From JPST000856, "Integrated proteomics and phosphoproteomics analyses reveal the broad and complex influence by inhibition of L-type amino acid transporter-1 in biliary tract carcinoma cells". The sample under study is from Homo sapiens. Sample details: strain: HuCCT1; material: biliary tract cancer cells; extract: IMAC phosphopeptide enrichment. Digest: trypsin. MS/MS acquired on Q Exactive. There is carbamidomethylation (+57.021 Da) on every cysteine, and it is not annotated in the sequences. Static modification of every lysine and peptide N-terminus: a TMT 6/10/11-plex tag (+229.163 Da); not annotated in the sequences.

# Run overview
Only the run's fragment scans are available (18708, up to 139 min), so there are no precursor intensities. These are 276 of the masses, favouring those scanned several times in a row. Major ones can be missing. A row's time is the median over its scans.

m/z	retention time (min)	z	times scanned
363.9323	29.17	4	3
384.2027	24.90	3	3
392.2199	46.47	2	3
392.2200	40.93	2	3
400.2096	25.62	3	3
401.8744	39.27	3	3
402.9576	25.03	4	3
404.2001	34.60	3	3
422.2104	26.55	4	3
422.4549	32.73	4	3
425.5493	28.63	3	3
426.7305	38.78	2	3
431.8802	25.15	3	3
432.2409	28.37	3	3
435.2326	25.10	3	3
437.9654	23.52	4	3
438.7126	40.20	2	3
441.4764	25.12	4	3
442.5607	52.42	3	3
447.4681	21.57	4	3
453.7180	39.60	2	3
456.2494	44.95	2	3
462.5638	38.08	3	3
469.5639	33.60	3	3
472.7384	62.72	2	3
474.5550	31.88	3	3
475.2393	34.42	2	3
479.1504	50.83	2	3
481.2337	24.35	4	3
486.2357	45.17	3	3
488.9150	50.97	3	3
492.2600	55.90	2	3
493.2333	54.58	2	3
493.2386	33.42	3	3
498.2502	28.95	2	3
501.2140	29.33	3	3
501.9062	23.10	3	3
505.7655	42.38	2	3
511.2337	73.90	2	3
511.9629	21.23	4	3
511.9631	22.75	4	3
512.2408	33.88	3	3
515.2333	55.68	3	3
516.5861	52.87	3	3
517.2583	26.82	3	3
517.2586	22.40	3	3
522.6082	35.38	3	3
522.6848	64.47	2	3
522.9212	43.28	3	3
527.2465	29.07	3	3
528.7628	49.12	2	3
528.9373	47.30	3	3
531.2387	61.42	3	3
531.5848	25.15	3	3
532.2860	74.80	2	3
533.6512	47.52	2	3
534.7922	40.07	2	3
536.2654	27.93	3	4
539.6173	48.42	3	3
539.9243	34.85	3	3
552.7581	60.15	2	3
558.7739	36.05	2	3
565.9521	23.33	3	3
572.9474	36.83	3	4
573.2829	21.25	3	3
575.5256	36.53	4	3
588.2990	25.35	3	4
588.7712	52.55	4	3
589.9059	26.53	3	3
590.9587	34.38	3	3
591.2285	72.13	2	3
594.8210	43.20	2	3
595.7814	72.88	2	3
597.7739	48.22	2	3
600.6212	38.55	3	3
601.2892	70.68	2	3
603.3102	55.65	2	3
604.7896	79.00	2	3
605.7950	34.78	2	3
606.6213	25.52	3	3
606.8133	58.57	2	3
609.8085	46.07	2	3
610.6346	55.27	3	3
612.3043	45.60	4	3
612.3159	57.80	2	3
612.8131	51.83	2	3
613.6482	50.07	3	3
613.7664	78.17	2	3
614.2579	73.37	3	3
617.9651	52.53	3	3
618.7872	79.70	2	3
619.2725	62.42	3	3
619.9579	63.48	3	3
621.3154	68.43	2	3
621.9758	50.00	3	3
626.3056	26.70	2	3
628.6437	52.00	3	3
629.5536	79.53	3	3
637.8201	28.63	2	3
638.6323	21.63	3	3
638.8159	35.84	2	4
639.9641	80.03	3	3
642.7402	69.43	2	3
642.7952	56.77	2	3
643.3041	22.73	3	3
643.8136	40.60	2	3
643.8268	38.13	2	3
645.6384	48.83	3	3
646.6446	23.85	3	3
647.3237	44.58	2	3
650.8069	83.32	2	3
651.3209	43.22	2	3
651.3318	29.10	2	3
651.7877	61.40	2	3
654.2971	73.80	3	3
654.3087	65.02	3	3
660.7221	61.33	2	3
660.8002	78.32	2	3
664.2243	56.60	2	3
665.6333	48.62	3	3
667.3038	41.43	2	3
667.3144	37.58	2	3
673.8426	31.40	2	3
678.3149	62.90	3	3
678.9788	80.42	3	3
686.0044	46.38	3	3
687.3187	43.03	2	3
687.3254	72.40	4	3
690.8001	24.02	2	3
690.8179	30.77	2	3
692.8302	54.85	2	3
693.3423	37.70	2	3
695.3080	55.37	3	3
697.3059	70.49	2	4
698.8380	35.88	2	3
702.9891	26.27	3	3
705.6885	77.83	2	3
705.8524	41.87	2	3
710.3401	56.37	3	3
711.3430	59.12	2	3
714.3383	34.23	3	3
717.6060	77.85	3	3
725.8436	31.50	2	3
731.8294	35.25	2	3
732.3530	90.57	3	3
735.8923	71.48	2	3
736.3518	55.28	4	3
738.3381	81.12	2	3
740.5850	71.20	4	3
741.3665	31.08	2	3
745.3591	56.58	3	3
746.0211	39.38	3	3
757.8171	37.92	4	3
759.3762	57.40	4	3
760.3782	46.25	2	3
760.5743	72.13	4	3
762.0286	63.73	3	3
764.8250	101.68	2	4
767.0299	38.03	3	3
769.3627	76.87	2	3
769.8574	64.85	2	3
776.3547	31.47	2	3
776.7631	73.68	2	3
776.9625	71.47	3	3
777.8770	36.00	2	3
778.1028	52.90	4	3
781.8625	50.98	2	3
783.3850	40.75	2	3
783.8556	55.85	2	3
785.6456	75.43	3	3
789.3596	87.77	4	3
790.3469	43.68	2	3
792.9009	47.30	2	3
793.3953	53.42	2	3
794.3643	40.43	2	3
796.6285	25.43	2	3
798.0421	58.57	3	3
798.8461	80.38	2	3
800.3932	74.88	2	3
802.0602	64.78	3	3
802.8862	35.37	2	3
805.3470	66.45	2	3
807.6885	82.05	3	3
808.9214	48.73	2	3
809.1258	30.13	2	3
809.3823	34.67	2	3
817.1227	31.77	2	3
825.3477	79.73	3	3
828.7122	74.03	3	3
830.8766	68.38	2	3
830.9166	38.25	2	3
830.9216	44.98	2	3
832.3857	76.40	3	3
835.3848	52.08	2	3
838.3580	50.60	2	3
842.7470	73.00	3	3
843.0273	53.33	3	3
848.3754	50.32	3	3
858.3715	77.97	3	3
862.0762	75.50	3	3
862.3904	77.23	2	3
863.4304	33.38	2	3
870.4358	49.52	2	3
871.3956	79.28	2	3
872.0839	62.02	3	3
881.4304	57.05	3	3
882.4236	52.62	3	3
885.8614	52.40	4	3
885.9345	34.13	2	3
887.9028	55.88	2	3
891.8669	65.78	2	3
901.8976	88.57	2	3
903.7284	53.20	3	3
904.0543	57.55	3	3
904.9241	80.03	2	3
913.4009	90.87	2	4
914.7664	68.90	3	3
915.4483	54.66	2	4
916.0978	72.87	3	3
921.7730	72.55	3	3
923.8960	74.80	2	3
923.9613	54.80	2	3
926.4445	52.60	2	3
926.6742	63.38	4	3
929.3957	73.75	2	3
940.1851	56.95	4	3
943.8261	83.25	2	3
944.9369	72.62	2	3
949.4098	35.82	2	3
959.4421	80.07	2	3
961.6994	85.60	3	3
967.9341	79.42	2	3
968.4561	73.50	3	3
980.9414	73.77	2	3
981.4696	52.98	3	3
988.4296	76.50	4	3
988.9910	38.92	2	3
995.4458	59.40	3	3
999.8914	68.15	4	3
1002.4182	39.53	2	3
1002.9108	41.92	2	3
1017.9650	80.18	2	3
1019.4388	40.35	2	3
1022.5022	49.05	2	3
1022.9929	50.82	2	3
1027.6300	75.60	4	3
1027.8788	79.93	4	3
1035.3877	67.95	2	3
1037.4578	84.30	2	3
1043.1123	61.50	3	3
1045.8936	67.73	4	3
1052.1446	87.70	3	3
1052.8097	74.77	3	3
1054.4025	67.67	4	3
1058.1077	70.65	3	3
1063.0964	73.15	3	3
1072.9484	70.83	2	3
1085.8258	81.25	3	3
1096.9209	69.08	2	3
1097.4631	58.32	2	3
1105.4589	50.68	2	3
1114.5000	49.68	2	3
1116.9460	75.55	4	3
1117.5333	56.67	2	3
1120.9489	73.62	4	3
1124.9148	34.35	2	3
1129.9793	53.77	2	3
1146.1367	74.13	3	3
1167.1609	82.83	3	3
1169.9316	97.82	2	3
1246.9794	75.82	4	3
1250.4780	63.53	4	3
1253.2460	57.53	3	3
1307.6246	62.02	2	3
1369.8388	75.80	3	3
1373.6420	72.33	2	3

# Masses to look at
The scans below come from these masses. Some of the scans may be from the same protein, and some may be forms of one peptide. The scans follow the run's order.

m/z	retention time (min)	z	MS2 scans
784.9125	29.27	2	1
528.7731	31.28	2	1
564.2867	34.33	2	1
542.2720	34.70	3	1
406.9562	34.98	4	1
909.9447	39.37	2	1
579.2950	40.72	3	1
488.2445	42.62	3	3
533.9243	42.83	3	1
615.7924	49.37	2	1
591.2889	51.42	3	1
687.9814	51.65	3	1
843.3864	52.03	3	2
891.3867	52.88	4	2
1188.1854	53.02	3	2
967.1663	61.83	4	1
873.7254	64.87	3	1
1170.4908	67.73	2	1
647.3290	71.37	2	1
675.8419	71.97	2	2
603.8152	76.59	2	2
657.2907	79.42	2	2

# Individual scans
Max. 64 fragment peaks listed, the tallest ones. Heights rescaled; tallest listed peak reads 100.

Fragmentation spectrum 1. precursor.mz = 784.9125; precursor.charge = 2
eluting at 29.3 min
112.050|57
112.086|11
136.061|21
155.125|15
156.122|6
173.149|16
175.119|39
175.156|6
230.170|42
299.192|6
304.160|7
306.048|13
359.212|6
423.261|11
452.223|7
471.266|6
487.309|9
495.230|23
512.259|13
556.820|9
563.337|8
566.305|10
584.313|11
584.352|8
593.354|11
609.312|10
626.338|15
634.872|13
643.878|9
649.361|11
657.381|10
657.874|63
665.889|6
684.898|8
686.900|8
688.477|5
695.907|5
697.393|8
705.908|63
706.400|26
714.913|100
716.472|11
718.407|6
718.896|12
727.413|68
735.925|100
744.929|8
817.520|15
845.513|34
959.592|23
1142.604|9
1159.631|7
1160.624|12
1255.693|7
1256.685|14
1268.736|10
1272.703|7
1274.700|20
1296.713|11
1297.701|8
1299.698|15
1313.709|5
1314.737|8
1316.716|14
Interpretation: EKEPS[Phospho]RER (99%)
Source protein: THO complex subunit 2 (THOC2, Q8NI27)
Annotation: {"imm R-NH3": 112.086, "y1": 175.119, "intact tag": 230.170, "y2": 304.160, "b1": 359.212, "y7-H3PO4²⁺": 556.820, "b6-H3PO4²⁺": 584.352, "y5-H3PO4": 626.338, "a2": 688.477, "b2": 716.472, "p-H3PO4²⁺": 735.925, "a3": 817.520, "b3": 845.513}

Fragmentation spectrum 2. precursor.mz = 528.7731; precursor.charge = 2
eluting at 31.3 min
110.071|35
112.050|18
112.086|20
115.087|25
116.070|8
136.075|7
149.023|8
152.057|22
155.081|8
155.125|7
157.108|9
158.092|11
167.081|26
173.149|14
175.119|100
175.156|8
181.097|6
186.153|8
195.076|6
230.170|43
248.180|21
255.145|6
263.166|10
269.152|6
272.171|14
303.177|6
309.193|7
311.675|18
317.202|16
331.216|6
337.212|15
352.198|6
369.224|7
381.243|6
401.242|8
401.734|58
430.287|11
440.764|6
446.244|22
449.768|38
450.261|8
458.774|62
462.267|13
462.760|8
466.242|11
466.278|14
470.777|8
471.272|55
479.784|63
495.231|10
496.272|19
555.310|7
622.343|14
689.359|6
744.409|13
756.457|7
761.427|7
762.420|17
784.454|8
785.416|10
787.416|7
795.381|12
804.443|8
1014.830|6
Interpretation: TMM[Oxidation]SVSR (40%); alternatively TM[Oxidation]MSVSR (10%)
Source protein: Nuclear nucleic acid-binding protein C1D (C1D, Q13901), if the peptide is right
Annotation (top candidate): {"imm R-NH3": 112.086, "y1-H2O": 157.108, "y1-NH3": 158.092, "y1": 175.119, "intact tag": 230.170, "b1": 331.216, "b2": 462.267, "b5": 795.381}

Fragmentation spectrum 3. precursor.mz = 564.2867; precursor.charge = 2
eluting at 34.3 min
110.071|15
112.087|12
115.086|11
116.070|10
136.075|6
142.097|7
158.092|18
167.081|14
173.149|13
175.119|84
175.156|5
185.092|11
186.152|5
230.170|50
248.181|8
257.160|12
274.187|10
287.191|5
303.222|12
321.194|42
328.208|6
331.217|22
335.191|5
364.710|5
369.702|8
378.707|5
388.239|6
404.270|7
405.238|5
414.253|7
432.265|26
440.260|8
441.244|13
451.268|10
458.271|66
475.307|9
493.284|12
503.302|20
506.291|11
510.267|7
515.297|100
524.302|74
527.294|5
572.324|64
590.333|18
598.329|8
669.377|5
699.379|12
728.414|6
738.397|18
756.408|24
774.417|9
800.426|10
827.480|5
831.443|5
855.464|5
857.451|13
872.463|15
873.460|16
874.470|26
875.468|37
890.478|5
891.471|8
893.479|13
Interpretation: TTAS[Phospho]PSVR (98%)
Source protein: Rab GTPase-activating protein 1 (RABGAP1, Q9Y3P9)
Annotation: {"imm R-NH3": 112.087, "y1-NH3": 158.092, "int PS-H2O": 167.081, "y1": 175.119, "int PS": 185.092, "intact tag": 230.170, "y2-NH3": 257.160, "y2": 274.187, "a1": 303.222, "b1": 331.217, "a2": 404.270, "b2-H2O": 414.253, "b2": 432.265, "y4-H2O": 440.260, "y4-NH3": 441.244, "y4": 458.271, "a3": 475.307, "b3": 503.302, "p-H3PO4²⁺": 515.297, "y5-H3PO4": 527.294, "b4-H3PO4": 572.324, "y6-H3PO4": 598.329, "b5-H3PO4": 669.377, "y7-H3PO4": 699.379, "b6-H3PO4": 756.408}

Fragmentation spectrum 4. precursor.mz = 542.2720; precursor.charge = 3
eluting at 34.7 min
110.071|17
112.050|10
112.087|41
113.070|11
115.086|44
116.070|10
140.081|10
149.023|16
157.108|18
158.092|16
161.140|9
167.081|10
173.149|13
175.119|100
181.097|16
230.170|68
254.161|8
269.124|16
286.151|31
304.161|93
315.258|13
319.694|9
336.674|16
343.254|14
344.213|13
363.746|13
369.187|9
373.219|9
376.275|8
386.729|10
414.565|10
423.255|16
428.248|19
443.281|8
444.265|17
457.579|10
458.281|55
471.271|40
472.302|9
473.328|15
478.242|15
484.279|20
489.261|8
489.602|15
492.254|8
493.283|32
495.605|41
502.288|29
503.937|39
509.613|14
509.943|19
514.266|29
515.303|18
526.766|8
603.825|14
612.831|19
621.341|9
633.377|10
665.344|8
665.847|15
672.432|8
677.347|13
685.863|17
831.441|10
Interpretation: IDGTRT[Phospho]PRDER (95%)
Source protein: Upstream stimulatory factor 2 (USF2, Q15853)
Annotation: {"imm R-NH3": 112.087, "y1-H2O": 157.108, "y1-NH3": 158.092, "y1": 175.119, "intact tag": 230.170, "y2-H2O": 286.151, "y2": 304.161, "a1": 315.258, "y5²⁺": 336.674, "b1": 343.254, "int PRD": 369.187, "b5²⁺": 386.729, "b6-H3PO4²⁺": 428.248, "b2": 458.281, "p-H3PO4³⁺": 509.613, "p-H3PO4³⁺ 13C": 509.943, "b3": 515.303}

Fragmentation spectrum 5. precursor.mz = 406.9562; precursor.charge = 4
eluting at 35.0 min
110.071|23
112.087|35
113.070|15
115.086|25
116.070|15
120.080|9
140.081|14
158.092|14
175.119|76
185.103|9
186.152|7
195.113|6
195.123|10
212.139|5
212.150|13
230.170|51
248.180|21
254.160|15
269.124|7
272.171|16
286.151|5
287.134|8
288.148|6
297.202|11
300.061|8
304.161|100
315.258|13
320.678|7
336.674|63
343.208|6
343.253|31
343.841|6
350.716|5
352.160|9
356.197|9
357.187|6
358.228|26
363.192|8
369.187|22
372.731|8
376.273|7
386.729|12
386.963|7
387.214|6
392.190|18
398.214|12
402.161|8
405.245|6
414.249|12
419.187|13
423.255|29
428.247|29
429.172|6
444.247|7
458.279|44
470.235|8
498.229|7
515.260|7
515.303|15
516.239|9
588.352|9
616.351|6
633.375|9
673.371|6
Same neutral mass as scan 4, in a different charge state and at about the same time. The peaks in common include that scan's b1, b2, b3, b5²⁺, y1, y2 and y5²⁺.
Interpretation: IDGTRT[Phospho]PRDER (99%)
Source protein: Upstream stimulatory factor 2 (USF2, Q15853)
Annotation: {"imm R-NH3": 112.087, "y1-NH3": 158.092, "y1": 175.119, "intact tag": 230.170, "int PR": 254.160, "y2-H2O": 286.151, "y2-NH3": 287.134, "y4²⁺": 288.148, "y2": 304.161, "a1": 315.258, "y5²⁺": 336.674, "b1": 343.253, "int PRD": 369.187, "b5²⁺": 386.729, "y3-NH3": 402.161, "y3": 419.187, "b6-H3PO4²⁺": 428.247, "b2": 458.279, "int PRDE": 498.229, "b3": 515.303, "a4": 588.352, "b4": 616.351}

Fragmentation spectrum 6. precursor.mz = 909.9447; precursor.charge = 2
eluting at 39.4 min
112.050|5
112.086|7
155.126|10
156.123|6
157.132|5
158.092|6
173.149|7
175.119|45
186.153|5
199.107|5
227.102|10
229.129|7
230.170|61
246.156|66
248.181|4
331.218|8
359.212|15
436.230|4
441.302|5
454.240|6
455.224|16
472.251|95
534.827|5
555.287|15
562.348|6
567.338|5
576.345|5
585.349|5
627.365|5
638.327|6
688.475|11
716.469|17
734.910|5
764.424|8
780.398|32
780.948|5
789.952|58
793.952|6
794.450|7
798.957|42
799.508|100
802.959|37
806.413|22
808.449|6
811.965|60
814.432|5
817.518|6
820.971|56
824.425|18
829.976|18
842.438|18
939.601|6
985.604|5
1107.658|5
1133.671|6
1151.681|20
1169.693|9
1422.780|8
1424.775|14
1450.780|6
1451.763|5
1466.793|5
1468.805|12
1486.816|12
Interpretation: EKT[Phospho]PATT[Phospho]PEAR (60%); alternatively EKTPAT[Phospho]T[Phospho]PEAR (40%)
Source protein: THO complex subunit 2 (THOC2, Q8NI27)
Annotation (top candidate): {"imm R-NH3": 112.086, "y1-NH3": 158.092, "y1": 175.119, "y2-NH3": 229.129, "intact tag": 230.170, "y2": 246.156, "a1": 331.218, "b1": 359.212, "y4-H2O": 454.240, "y4-NH3": 455.224, "y4": 472.251, "b6-H3PO4²⁺": 534.827, "y5-H3PO4": 555.287, "a2": 688.475, "b2": 716.469, "b3-H3PO4": 799.508, "y8-H3PO4": 824.425}

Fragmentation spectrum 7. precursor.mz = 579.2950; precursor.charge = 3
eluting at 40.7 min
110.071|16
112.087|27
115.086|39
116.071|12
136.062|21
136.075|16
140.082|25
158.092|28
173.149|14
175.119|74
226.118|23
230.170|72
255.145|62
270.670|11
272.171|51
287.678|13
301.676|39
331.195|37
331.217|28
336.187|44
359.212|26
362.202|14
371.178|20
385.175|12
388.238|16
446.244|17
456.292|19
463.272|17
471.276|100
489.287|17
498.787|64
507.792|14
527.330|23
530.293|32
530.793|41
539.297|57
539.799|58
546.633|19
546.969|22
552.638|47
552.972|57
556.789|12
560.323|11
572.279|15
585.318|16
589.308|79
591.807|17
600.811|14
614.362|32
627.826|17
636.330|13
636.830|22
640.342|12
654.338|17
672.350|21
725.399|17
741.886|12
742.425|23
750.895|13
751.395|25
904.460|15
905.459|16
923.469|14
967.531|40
Interpretation: ESRS[Phospho]PQQSAALPR (99%)
Source protein: Condensin-2 complex subunit H2 (NCAPH2, Q6IBW4)
Annotation: {"imm R-NH3": 112.087, "y1-NH3": 158.092, "y1": 175.119, "intact tag": 230.170, "y2-NH3": 255.145, "y2": 272.171, "b3²⁺": 301.676, "a1": 331.217, "b4-H3PO4²⁺": 336.187, "b1": 359.212, "b4²⁺": 385.175, "b2": 446.244, "y4": 456.292, "y5": 527.330, "p-H3PO4³⁺": 546.633, "p-H3PO4³⁺ 13C": 546.969, "b3-NH3": 585.318, "b9-H3PO4²⁺": 591.807, "y6": 614.362, "y12-H3PO4²⁺": 640.342, "y7-NH3": 725.399, "y7": 742.425, "y9": 967.531}

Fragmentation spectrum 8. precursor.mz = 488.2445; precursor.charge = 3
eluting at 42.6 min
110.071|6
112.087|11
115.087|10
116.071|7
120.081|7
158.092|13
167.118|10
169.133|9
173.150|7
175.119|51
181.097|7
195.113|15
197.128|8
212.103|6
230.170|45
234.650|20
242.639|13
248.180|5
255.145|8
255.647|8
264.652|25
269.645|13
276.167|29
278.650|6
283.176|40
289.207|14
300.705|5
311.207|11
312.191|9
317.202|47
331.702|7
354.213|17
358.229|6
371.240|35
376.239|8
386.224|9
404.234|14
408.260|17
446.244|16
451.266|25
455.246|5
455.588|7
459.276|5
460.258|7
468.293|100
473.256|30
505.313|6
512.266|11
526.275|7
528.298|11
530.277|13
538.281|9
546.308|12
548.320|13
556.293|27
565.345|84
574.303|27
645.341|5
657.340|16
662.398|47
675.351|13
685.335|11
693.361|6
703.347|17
Interpretation: SSS[Phospho]TEPPPPVR (75%); alternatively SSST[Phospho]EPPPPVR (25%)
Source protein: Cleavage and polyadenylation specificity factor subunit 7 (CPSF7, Q8N684)
Annotation (top candidate): {"imm R-NH3": 112.087, "y1-NH3": 158.092, "int PP-CO": 167.118, "int PV-CO": 169.133, "y1": 175.119, "int PP": 195.113, "int PV": 197.128, "intact tag": 230.170, "y4²⁺": 234.650, "y5²⁺": 283.176, "a1": 289.207, "b1": 317.202, "y6²⁺": 331.702, "y3-NH3": 354.213, "y3": 371.240, "a2": 376.239, "b2-H2O": 386.224, "b2": 404.234, "y4-NH3": 451.266, "p-H3PO4³⁺": 455.588, "y4": 468.293, "b3-H3PO4": 473.256, "y5-NH3": 548.320, "y5": 565.345, "b4-H3PO4": 574.303, "y6": 662.398, "b5-H3PO4": 703.347}

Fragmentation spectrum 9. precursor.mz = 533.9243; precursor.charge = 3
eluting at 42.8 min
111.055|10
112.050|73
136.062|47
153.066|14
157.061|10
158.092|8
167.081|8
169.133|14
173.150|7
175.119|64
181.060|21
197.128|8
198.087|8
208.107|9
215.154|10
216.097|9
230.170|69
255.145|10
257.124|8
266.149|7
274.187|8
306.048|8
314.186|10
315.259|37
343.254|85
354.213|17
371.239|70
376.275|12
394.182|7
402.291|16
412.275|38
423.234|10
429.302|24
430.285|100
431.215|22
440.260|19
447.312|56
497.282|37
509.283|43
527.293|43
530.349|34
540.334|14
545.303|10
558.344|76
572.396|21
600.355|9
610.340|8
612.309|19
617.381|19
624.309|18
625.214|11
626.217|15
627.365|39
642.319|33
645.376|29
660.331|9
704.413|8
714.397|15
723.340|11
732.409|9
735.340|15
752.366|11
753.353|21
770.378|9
Interpretation: LSQSSQDSS[Phospho]PVR (95%); alternatively LSQSSQDS[Phospho]SPVR (5%)
Source protein: Histone acetyltransferase KAT7 (KAT7, O95251)
Annotation (top candidate): {"y1-NH3": 158.092, "int PV-CO": 169.133, "y1": 175.119, "int PV": 197.128, "int SQ-H2O": 198.087, "int SQ": 216.097, "intact tag": 230.170, "y2": 274.187, "a1": 315.259, "b1": 343.254, "y3-NH3": 354.213, "y3": 371.239, "a2": 402.291, "b2-H2O": 412.275, "b2": 430.285, "y4-H3PO4": 440.260, "y5-H3PO4": 527.293, "a3": 530.349, "b3-H2O": 540.334, "b3": 558.344, "a4": 617.381, "b4-H2O": 627.365, "y6-H3PO4": 642.319, "b4": 645.376, "a5": 704.413, "b5-H2O": 714.397, "b5": 732.409, "y7-H3PO4": 770.378}

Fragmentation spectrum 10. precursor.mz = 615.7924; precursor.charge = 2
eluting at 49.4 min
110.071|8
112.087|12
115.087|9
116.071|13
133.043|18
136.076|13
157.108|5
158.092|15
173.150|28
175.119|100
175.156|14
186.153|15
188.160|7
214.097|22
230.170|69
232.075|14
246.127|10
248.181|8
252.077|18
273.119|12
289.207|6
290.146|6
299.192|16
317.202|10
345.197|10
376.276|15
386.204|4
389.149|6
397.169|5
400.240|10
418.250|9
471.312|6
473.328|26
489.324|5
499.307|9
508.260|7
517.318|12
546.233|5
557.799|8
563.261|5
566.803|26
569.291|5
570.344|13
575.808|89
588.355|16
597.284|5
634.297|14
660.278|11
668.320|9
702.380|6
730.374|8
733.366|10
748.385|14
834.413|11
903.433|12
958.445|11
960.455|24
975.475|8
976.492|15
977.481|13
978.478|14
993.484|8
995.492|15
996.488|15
Interpretation: S[Phospho]TVACIDR (95%)
Source protein: Epidermal growth factor receptor (EGFR, P00533)
Annotation: {"imm R-NH3": 112.087, "imm C(cam)": 133.043, "y1-H2O": 157.108, "y1-NH3": 158.092, "y1": 175.119, "intact tag": 230.170, "y2-NH3": 273.119, "y2": 290.146, "y3-NH3": 386.204, "int CID": 389.149, "b1": 397.169, "b2-H3PO4": 400.240, "b3-H3PO4": 499.307, "y4-NH3": 546.233, "y4": 563.261, "p-H3PO4²⁺": 566.803, "a3": 569.291, "b4-H3PO4": 570.344, "b3": 597.284, "y5": 634.297, "b4": 668.320, "b5-H3PO4": 730.374, "y6": 733.366, "y7": 834.413}

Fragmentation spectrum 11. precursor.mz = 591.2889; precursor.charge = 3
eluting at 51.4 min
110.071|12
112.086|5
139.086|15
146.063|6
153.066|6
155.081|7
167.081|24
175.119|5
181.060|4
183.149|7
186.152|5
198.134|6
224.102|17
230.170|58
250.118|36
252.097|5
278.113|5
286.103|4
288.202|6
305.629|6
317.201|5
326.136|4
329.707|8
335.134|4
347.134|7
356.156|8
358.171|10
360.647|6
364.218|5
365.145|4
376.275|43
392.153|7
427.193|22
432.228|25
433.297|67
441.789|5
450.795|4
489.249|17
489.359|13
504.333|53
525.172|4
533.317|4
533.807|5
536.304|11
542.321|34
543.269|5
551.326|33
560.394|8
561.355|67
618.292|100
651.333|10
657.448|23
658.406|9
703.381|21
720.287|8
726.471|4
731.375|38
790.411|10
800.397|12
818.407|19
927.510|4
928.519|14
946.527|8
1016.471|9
Interpretation: SN[Deamidated]GELS[Phospho]ESPGAGK (65%)
Source protein: Nucleosome-remodeling factor subunit BPTF (BPTF, Q12830), if the peptide is right
Annotation: {"int PG": 155.081, "intact tag": 230.170, "b1": 317.201, "y5²⁺": 329.707, "y6-H2O²⁺": 364.218, "y1": 376.275, "b2": 432.228, "y2": 433.297, "b3": 489.249, "y3": 504.333, "y4": 561.355, "b4": 618.292, "y5": 658.406, "a5": 703.381, "b5": 731.375, "b6-H3PO4": 800.397, "b8-H3PO4": 1016.471}

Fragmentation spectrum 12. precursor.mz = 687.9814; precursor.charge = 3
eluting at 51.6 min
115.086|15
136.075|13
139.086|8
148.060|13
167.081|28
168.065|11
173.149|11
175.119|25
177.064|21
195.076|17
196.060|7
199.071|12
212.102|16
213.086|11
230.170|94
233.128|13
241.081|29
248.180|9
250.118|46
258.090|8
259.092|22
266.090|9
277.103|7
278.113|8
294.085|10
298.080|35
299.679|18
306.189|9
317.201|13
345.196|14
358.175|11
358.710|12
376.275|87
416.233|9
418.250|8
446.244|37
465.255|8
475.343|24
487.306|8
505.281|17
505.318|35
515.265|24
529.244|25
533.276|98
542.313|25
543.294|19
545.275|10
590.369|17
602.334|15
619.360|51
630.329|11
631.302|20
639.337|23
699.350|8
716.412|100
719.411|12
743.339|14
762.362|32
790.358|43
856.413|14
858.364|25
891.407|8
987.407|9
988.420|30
Interpretation: SESPCES[Phospho]PYPNEK (98%)
Source protein: THO complex subunit 2 (THOC2, Q8NI27)
Annotation: {"imm Y": 136.075, "int PN": 212.102, "intact tag": 230.170, "int PC": 258.090, "b1": 317.201, "int PYP": 358.175, "y4²⁺": 358.710, "y1": 376.275, "a2": 418.250, "b2": 446.244, "y2-H2O": 487.306, "a3": 505.281, "y2": 505.318, "b3-H2O": 515.265, "b3": 533.276, "y3-NH3": 602.334, "y3": 619.360, "b4": 630.329, "y4": 716.412, "a5": 762.362, "b5": 790.358, "b7-H3PO4": 988.420}

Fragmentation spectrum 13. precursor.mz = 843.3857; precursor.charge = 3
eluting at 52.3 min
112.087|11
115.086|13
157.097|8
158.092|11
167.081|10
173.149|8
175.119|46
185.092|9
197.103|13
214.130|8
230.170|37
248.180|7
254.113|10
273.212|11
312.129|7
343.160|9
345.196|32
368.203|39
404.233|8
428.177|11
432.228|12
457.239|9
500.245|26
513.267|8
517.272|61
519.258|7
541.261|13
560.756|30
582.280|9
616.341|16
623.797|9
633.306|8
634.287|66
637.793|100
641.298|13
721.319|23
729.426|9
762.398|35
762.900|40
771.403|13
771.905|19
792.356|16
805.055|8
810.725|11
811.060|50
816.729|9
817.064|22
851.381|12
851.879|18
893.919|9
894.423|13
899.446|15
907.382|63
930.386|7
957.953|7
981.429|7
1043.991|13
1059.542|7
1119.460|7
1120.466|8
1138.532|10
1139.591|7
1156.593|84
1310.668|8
Interpretation: DSSDSADGRAT[Phospho]PSENLVPSSAR (99%)
Source protein: Cleavage and polyadenylation specificity factor subunit 7 (CPSF7, Q8N684)
Annotation: {"imm R-NH3": 112.087, "int PS-CO": 157.097, "y1-NH3": 158.092, "int PS-H2O": 167.081, "y1": 175.119, "int PS": 185.092, "int GR": 214.130, "intact tag": 230.170, "int PSSA": 343.160, "b1": 345.196, "a2": 404.233, "int PSEN": 428.177, "b2": 432.228, "y5-NH3": 500.245, "y5": 517.272, "b3": 519.258, "int PSENL": 541.261, "b9²⁺": 560.756, "y6": 616.341, "b4": 634.287, "b11-H3PO4²⁺": 637.793, "b5": 721.319, "y7": 729.426, "y15-H3PO4²⁺": 762.398, "y15-H3PO4²⁺ 13C": 762.900, "b6": 792.356, "p-H3PO4³⁺": 810.725, "b15-H3PO4²⁺": 851.381, "b15-H3PO4²⁺ 13C": 851.879, "b7": 907.382, "y10": 1059.542, "y11": 1156.593, "y13-H3PO4": 1310.668}

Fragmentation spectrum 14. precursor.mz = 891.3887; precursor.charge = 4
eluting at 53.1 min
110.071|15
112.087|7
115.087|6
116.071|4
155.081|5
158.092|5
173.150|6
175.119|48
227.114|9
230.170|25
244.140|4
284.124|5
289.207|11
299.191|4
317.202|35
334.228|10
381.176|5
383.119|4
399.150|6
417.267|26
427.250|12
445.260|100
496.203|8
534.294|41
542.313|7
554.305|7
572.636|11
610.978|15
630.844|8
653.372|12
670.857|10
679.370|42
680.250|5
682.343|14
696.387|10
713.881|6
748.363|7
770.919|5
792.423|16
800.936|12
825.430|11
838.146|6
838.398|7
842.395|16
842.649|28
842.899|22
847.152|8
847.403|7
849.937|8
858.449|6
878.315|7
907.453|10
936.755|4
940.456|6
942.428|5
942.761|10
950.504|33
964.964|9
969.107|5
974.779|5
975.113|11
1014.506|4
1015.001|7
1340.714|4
Interpretation: SQPPGEDS[Phospho]DT[Phospho]DVDDDSRPPGRPAEVHLER (99%)
Source protein: Mediator of DNA damage checkpoint protein 1 (MDC1, Q14676)
Annotation: {"imm H": 110.071, "imm R-NH3": 112.087, "int PG": 155.081, "y1-NH3": 158.092, "y1": 175.119, "intact tag": 230.170, "int SR": 244.140, "int PGE": 284.124, "a1": 289.207, "b1": 317.202, "int PPGE": 381.176, "int PGED": 399.150, "a2": 417.267, "b2-H2O": 427.250, "b2": 445.260, "int PPGED": 496.203, "y14³⁺": 534.294, "b3": 542.313, "y4": 554.305, "y15³⁺": 572.636, "y16³⁺": 610.978, "y11²⁺": 630.844, "y5": 653.372, "y12-NH3²⁺": 670.857, "y12²⁺": 679.370, "y18³⁺": 682.343, "b5": 696.387, "y14-NH3²⁺": 792.423, "y14²⁺": 800.936, "b6": 825.430, "y15-NH3²⁺": 849.937, "y15²⁺": 858.449, "y16-NH3²⁺": 907.453, "b7": 940.456, "y8": 950.504, "y17-NH3²⁺": 964.964, "y18-NH3²⁺": 1014.506, "y18-NH3²⁺ 13C": 1015.001, "y12-NH3": 1340.714}

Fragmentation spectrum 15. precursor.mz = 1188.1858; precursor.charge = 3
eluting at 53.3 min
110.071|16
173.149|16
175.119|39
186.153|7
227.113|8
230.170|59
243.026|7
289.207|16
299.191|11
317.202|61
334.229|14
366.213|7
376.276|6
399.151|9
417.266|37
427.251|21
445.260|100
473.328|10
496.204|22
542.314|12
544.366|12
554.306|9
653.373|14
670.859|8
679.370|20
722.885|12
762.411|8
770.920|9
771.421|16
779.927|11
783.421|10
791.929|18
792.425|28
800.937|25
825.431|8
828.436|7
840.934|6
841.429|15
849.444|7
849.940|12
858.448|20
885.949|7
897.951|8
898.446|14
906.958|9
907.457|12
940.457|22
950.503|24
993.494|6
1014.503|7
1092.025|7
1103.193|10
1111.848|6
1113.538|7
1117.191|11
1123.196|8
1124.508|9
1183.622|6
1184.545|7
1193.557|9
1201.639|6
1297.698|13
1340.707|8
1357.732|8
Same neutral mass as scan 14, at another charge and at about the same time. A modification may sit on another residue here, which would move the fragments between the two sites. The peaks in common include scan 14's b3, b6, b7, y1, y4, y5, y8 and y12²⁺.
Interpretation: SQPPGEDS[Phospho]DTDVDDDS[Phospho]RPPGRPAEVHLER (75%); alternatively SQPPGEDSDT[Phospho]DVDDDS[Phospho]RPPGRPAEVHLER (15%)
Source protein: Mediator of DNA damage checkpoint protein 1 (MDC1, Q14676)
Annotation (top candidate): {"imm H": 110.071, "y1": 175.119, "intact tag": 230.170, "a1": 289.207, "b1": 317.202, "int PGED": 399.151, "a2": 417.266, "b2-H2O": 427.251, "b2": 445.260, "int PPGED": 496.204, "b3": 542.314, "y4": 554.306, "y5": 653.373, "y12-NH3²⁺": 670.859, "y12²⁺": 679.370, "y14-H3PO4²⁺": 791.929, "y14-H3PO4²⁺ 13C": 792.425, "b6": 825.431, "y15-H3PO4²⁺": 849.444, "y15-H3PO4²⁺ 13C": 849.940, "y16-H3PO4²⁺": 906.958, "y16-H3PO4²⁺ 13C": 907.457, "b7": 940.457, "y8": 950.503, "b9-H3PO4": 1124.508, "y12-NH3": 1340.707, "y12": 1357.732}

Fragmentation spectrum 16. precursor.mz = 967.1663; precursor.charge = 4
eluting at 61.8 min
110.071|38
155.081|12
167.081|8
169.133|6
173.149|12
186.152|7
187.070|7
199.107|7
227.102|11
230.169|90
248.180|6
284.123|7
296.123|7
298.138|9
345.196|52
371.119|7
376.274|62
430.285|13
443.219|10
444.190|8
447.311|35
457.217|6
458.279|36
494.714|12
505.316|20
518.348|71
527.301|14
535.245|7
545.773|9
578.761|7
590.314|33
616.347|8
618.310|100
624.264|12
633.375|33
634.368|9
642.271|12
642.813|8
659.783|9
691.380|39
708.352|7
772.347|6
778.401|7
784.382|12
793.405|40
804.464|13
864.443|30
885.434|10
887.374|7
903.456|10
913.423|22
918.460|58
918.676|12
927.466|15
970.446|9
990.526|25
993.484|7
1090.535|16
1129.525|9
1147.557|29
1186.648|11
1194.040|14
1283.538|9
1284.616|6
Interpretation: DLCPS[Phospho]EGES[Phospho]DAEAESKEEHGPEACDAAK (60%); alternatively DLCPS[Phospho]EGESDAEAES[Phospho]KEEHGPEACDAAK (35%)
Source protein: T-box transcription factor TBX3 (TBX3, O15119)
Annotation (top candidate): {"imm H": 110.071, "int GP": 155.081, "int EG": 187.070, "int PE-CO": 199.107, "int PE": 227.102, "intact tag": 230.169, "int GPE": 284.123, "int PEA": 298.138, "b1": 345.196, "y1": 376.274, "a2": 430.285, "y2": 447.311, "b2": 458.279, "y3": 518.348, "y8²⁺": 545.773, "a3": 590.314, "y4-NH3": 616.347, "b3": 618.310, "y4": 633.375, "y10²⁺": 642.813, "b5-H3PO4": 784.382, "y5": 793.405, "y6": 864.443, "b6-H3PO4": 913.423, "b7-H3PO4": 970.446, "y7": 993.484, "y8": 1090.535, "y9": 1147.557, "y10": 1284.616}

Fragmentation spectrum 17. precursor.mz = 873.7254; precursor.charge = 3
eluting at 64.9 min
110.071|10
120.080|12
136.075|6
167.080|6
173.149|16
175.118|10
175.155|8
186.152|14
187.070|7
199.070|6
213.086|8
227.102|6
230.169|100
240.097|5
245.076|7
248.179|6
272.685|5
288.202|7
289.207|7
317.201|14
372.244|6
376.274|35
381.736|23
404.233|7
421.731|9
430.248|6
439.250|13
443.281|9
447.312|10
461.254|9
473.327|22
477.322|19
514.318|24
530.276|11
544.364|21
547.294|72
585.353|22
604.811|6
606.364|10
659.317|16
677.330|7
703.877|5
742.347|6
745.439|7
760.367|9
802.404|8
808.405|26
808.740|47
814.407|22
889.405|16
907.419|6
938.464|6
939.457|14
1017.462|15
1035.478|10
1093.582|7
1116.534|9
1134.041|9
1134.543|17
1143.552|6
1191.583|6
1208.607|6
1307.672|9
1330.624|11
Interpretation: SSGSET[Phospho]EQVVDFS[Phospho]DRETK (80%); alternatively SSGS[Phospho]ETEQVVDFS[Phospho]DRETK (15%)
Source protein: Histone acetyltransferase KAT7 (KAT7, O95251)
Annotation (top candidate): {"imm F": 120.080, "intact tag": 230.169, "a1": 289.207, "b1": 317.201, "y1": 376.274, "y4²⁺": 381.736, "b2": 404.233, "y5-H2O²⁺": 430.248, "y5²⁺": 439.250, "b3": 461.254, "y2": 477.322, "b4-H2O": 530.276, "y7-H3PO4²⁺": 547.294, "y8-H3PO4²⁺": 604.811, "y3": 606.364, "b5-H2O": 659.317, "b5": 677.330, "y10-H3PO4²⁺": 703.877, "y4-NH3": 745.439, "b6-H3PO4": 760.367, "b7-H3PO4": 889.405, "b8-H3PO4": 1017.462, "y7-H3PO4": 1093.582, "b9-H3PO4": 1116.534, "y8-H3PO4": 1208.607, "y9-H3PO4": 1307.672, "b11-H3PO4": 1330.624}

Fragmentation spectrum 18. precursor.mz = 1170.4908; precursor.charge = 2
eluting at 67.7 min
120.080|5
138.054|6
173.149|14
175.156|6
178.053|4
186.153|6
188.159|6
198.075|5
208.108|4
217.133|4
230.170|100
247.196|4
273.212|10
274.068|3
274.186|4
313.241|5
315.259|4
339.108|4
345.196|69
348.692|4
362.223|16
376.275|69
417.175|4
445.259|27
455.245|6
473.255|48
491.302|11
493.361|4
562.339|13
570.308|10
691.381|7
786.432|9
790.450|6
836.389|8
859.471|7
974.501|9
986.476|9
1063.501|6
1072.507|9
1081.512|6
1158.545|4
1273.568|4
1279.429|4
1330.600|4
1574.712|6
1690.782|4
Interpretation: DQPPFGDS[Phospho]DDS[Phospho]VEADK (99%)
Source protein: Mediator of DNA damage checkpoint protein 1 (MDC1, Q14676)
Annotation: {"imm F": 120.080, "intact tag": 230.170, "b1": 345.196, "y1": 376.275, "int PFGD": 417.175, "a2": 445.259, "b2-H2O": 455.245, "b2": 473.255, "y2": 491.302, "y3": 562.339, "b3": 570.308, "y4": 691.381, "y5": 790.450, "y6-H3PO4": 859.471, "y7-H3PO4": 974.501, "b7": 986.476}

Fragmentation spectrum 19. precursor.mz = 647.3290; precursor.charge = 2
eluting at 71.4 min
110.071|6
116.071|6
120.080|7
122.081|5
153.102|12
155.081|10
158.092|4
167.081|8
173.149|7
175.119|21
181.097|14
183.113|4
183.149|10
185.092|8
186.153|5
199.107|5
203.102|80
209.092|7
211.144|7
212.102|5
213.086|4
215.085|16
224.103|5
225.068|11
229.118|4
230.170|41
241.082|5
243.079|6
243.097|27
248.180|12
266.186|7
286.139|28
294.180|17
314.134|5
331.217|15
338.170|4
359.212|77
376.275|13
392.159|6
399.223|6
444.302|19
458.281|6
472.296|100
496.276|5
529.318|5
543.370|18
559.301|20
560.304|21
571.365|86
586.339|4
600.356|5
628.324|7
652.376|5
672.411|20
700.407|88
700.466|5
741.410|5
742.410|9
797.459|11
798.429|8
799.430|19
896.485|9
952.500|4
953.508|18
Interpretation: ELVEPLT[Phospho]PS (99%)
Source protein: Epidermal growth factor receptor (EGFR, P00533) (or a close relative)
Annotation: {"int PL-CO": 183.149, "y2-H2O": 185.092, "y2": 203.102, "int PL": 211.144, "int VE": 229.118, "intact tag": 230.170, "y3-H3PO4": 286.139, "a1": 331.217, "b1": 359.212, "int PLT[Phospho]": 392.159, "y4-H3PO4": 399.223, "a2": 444.302, "b2": 472.296, "y5-H3PO4": 496.276, "a3": 543.370, "b3": 571.365, "a4": 672.411, "b4": 700.407, "b5": 797.459}

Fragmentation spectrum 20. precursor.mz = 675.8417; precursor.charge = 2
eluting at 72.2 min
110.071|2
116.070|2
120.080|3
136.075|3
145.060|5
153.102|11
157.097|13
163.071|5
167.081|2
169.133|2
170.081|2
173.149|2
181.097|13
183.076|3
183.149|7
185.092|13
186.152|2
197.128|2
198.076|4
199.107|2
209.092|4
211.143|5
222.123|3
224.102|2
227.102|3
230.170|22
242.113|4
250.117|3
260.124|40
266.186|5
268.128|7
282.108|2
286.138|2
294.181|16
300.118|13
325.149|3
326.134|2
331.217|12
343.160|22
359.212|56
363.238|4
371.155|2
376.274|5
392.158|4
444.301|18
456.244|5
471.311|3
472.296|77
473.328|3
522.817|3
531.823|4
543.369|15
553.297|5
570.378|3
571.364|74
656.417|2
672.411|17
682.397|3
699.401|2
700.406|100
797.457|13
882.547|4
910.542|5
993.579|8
Against scan 19, the neutral mass is about 57.03 Da heavier. Recurring here: scan 19's b1, b2, b3, b4 and b5. Shifted by that mass: that scan's y2 to 260.124 (y3 here).
Interpretation: ELVEPLT[Phospho]PSG (99%)
Source protein: Epidermal growth factor receptor (EGFR, P00533) (or a close relative)
Annotation: {"y2-H2O": 145.060, "int PS-CO": 157.097, "y2": 163.071, "int PS-H2O": 167.081, "int PL-CO": 183.149, "int PS": 185.092, "int EP-CO": 199.107, "int EP-H2O": 209.092, "int PL": 211.143, "int EP": 227.102, "intact tag": 230.170, "y3-H2O": 242.113, "y3": 260.124, "a1": 331.217, "y4-H3PO4": 343.160, "b1": 359.212, "int PLT[Phospho]": 392.158, "a2": 444.301, "y5-H3PO4": 456.244, "b2": 472.296, "a3": 543.369, "y6-H3PO4": 553.297, "b3": 571.364, "a4": 672.411, "b4-H2O": 682.397, "b4": 700.406, "b5": 797.457, "a6": 882.547, "b6": 910.542, "b7-H3PO4": 993.579}

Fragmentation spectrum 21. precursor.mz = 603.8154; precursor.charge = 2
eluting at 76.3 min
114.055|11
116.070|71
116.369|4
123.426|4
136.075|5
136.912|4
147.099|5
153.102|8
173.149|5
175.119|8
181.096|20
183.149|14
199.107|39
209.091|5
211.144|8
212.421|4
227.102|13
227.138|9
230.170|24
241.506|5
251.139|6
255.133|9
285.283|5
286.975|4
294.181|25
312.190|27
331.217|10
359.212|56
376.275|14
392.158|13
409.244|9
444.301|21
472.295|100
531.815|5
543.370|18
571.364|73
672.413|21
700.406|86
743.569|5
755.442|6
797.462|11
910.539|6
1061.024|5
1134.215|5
Against scan 19, this peptide measures about 87.03 Da lighter. Shared peaks include that scan's b1, b2, b3, b4 and b5. Moved by the same mass: scan 19's y2 to 116.070 (y1 here).
Interpretation: ELVEPLT[Phospho]P (99%)
Source protein: Epidermal growth factor receptor (EGFR, P00533) (or a close relative)
Annotation: {"y1": 116.070, "int PL-CO": 183.149, "y2-H3PO4": 199.107, "int EP-H2O": 209.091, "int PL": 211.144, "int EP": 227.102, "intact tag": 230.170, "y3-H3PO4": 312.190, "a1": 331.217, "b1": 359.212, "y3-H2O": 392.158, "y4-H3PO4": 409.244, "a2": 444.301, "b2": 472.295, "a3": 543.370, "b3": 571.364, "a4": 672.413, "b4": 700.406, "b5": 797.462, "b6": 910.539}

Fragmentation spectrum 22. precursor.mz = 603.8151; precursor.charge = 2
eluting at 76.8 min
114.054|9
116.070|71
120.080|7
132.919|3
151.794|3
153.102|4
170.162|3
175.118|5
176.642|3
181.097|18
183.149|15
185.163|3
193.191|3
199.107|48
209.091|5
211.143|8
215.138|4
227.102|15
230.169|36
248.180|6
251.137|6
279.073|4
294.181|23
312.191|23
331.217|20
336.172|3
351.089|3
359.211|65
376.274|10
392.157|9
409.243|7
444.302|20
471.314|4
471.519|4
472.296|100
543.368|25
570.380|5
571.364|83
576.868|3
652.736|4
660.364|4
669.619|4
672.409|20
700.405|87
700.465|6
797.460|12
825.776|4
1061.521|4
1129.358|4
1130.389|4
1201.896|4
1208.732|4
Same precursor as scan 21. Recurring here: scan 21's b1, b2, b3, b4, b5 and y1.
Interpretation: ELVEPLT[Phospho]P (99%)
Source protein: Epidermal growth factor receptor (EGFR, P00533) (or a close relative)
Annotation: {"y1": 116.070, "int PL-CO": 183.149, "y2-H3PO4": 199.107, "int EP-H2O": 209.091, "int PL": 211.143, "int EP": 227.102, "intact tag": 230.169, "y2-H2O": 279.073, "y3-H3PO4": 312.191, "a1": 331.217, "b1": 359.211, "y3-H2O": 392.157, "y4-H3PO4": 409.243, "a2": 444.302, "b2": 472.296, "a3": 543.368, "b3": 571.364, "a4": 672.409, "b4": 700.405, "b5": 797.460}

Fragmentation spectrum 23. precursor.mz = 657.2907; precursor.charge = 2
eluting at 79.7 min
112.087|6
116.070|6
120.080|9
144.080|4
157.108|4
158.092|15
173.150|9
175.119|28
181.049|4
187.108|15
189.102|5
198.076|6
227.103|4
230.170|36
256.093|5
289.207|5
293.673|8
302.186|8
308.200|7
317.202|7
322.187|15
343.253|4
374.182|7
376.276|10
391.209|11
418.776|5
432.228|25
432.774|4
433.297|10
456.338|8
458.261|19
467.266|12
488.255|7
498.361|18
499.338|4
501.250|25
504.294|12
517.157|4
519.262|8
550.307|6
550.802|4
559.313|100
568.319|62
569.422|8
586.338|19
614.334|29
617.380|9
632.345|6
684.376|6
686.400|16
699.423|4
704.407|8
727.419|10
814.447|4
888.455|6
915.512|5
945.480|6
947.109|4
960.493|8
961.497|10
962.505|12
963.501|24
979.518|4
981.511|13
Interpretation: SDS[Phospho]LLS[Phospho]FR (98%)
Source protein: Cdc42 effector protein 1 (CDC42EP1, Q00587)
Annotation: {"imm R-NH3": 112.087, "imm F": 120.080, "y1-H2O": 157.108, "y1-NH3": 158.092, "y1": 175.119, "intact tag": 230.170, "a1": 289.207, "b1": 317.202, "y2": 322.187, "y3-H3PO4": 391.209, "b2": 432.228, "b3-H3PO4": 501.250, "y4-H3PO4": 504.294, "b4-H3PO4": 614.334, "y5-H3PO4": 617.380, "b5-H3PO4": 727.419}

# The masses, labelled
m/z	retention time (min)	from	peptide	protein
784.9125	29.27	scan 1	EKEPS[Phospho]RER	THOC2
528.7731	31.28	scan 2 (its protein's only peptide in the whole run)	TMM[Oxidation]SVSR (only a guess)	C1D, if the peptide is right (rests on one peptide)
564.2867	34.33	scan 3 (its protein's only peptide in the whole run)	TTAS[Phospho]PSVR	RABGAP1 (rests on one peptide)
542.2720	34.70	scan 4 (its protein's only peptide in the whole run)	IDGTRT[Phospho]PRDER	USF2 (rests on one peptide)
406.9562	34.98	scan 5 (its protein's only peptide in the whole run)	IDGTRT[Phospho]PRDER	USF2 (rests on one peptide)
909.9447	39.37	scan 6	EKT[Phospho]PATT[Phospho]PEAR (site uncertain)	THOC2
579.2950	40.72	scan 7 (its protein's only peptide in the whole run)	ESRS[Phospho]PQQSAALPR	NCAPH2 (rests on one peptide)
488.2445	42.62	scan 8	SSS[Phospho]TEPPPPVR (site uncertain)	CPSF7
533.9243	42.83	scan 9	LSQSSQDSS[Phospho]PVR (site uncertain)	KAT7
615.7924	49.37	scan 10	S[Phospho]TVACIDR	EGFR
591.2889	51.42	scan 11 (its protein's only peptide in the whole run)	SN[Deamidated]GELS[Phospho]ESPGAGK (uncertain)	BPTF, if the peptide is right (rests on one peptide)
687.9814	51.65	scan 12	SESPCES[Phospho]PYPNEK	THOC2
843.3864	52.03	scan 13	DSSDSADGRAT[Phospho]PSENLVPSSAR	CPSF7
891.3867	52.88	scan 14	SQPPGEDS[Phospho]DT[Phospho]DVDDDSRPPGRPAEVHLER	MDC1
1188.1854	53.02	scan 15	SQPPGEDS[Phospho]DTDVDDDS[Phospho]RPPGRPAEVHLER (site uncertain)	MDC1
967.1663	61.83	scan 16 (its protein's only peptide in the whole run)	DLCPS[Phospho]EGES[Phospho]DAEAESKEEHGPEACDAAK (site uncertain)	TBX3 (rests on one peptide)
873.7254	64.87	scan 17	SSGSET[Phospho]EQVVDFS[Phospho]DRETK (site uncertain)	KAT7
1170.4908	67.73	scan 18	DQPPFGDS[Phospho]DDS[Phospho]VEADK	MDC1
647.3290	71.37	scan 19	ELVEPLT[Phospho]PS	EGFR (or a close relative)
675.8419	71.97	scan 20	ELVEPLT[Phospho]PSG	EGFR (or a close relative)
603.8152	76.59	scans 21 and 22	ELVEPLT[Phospho]P	EGFR (or a close relative)
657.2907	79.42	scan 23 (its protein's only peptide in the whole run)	SDS[Phospho]LLS[Phospho]FR	CDC42EP1 (rests on one peptide)

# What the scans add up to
- Scans 1, 6 and 12: 3 peptides of THO complex subunit 2 (THOC2, Q8NI27). These scans cover residues 1283-1293, 1360-1367 and 1514-1526 of its 1593 residues.
- Scans 8 and 13: 2 peptides of Cleavage and polyadenylation specificity factor subunit 7 (CPSF7, Q8N684). These scans cover residues 46-56 and 193-214 of its 471 residues.
- Scans 9 and 17: 2 peptides of Histone acetyltransferase KAT7 (KAT7, O95251). These scans cover residues 49-60 and 99-116 of its 611 residues.
- Scans 10, 19, 20, 21 and 22: 4 peptides of Epidermal growth factor receptor (EGFR, P00533). These scans cover residues 687-696 and 1045-1052 of its 1210 residues. 3 of the peptides could also come from a close relative.
- Scans 14, 15 and 18: 2 peptides of Mediator of DNA damage checkpoint protein 1 (MDC1, Q14676). These scans cover residues 292-320 and 488-503 of its 2089 residues.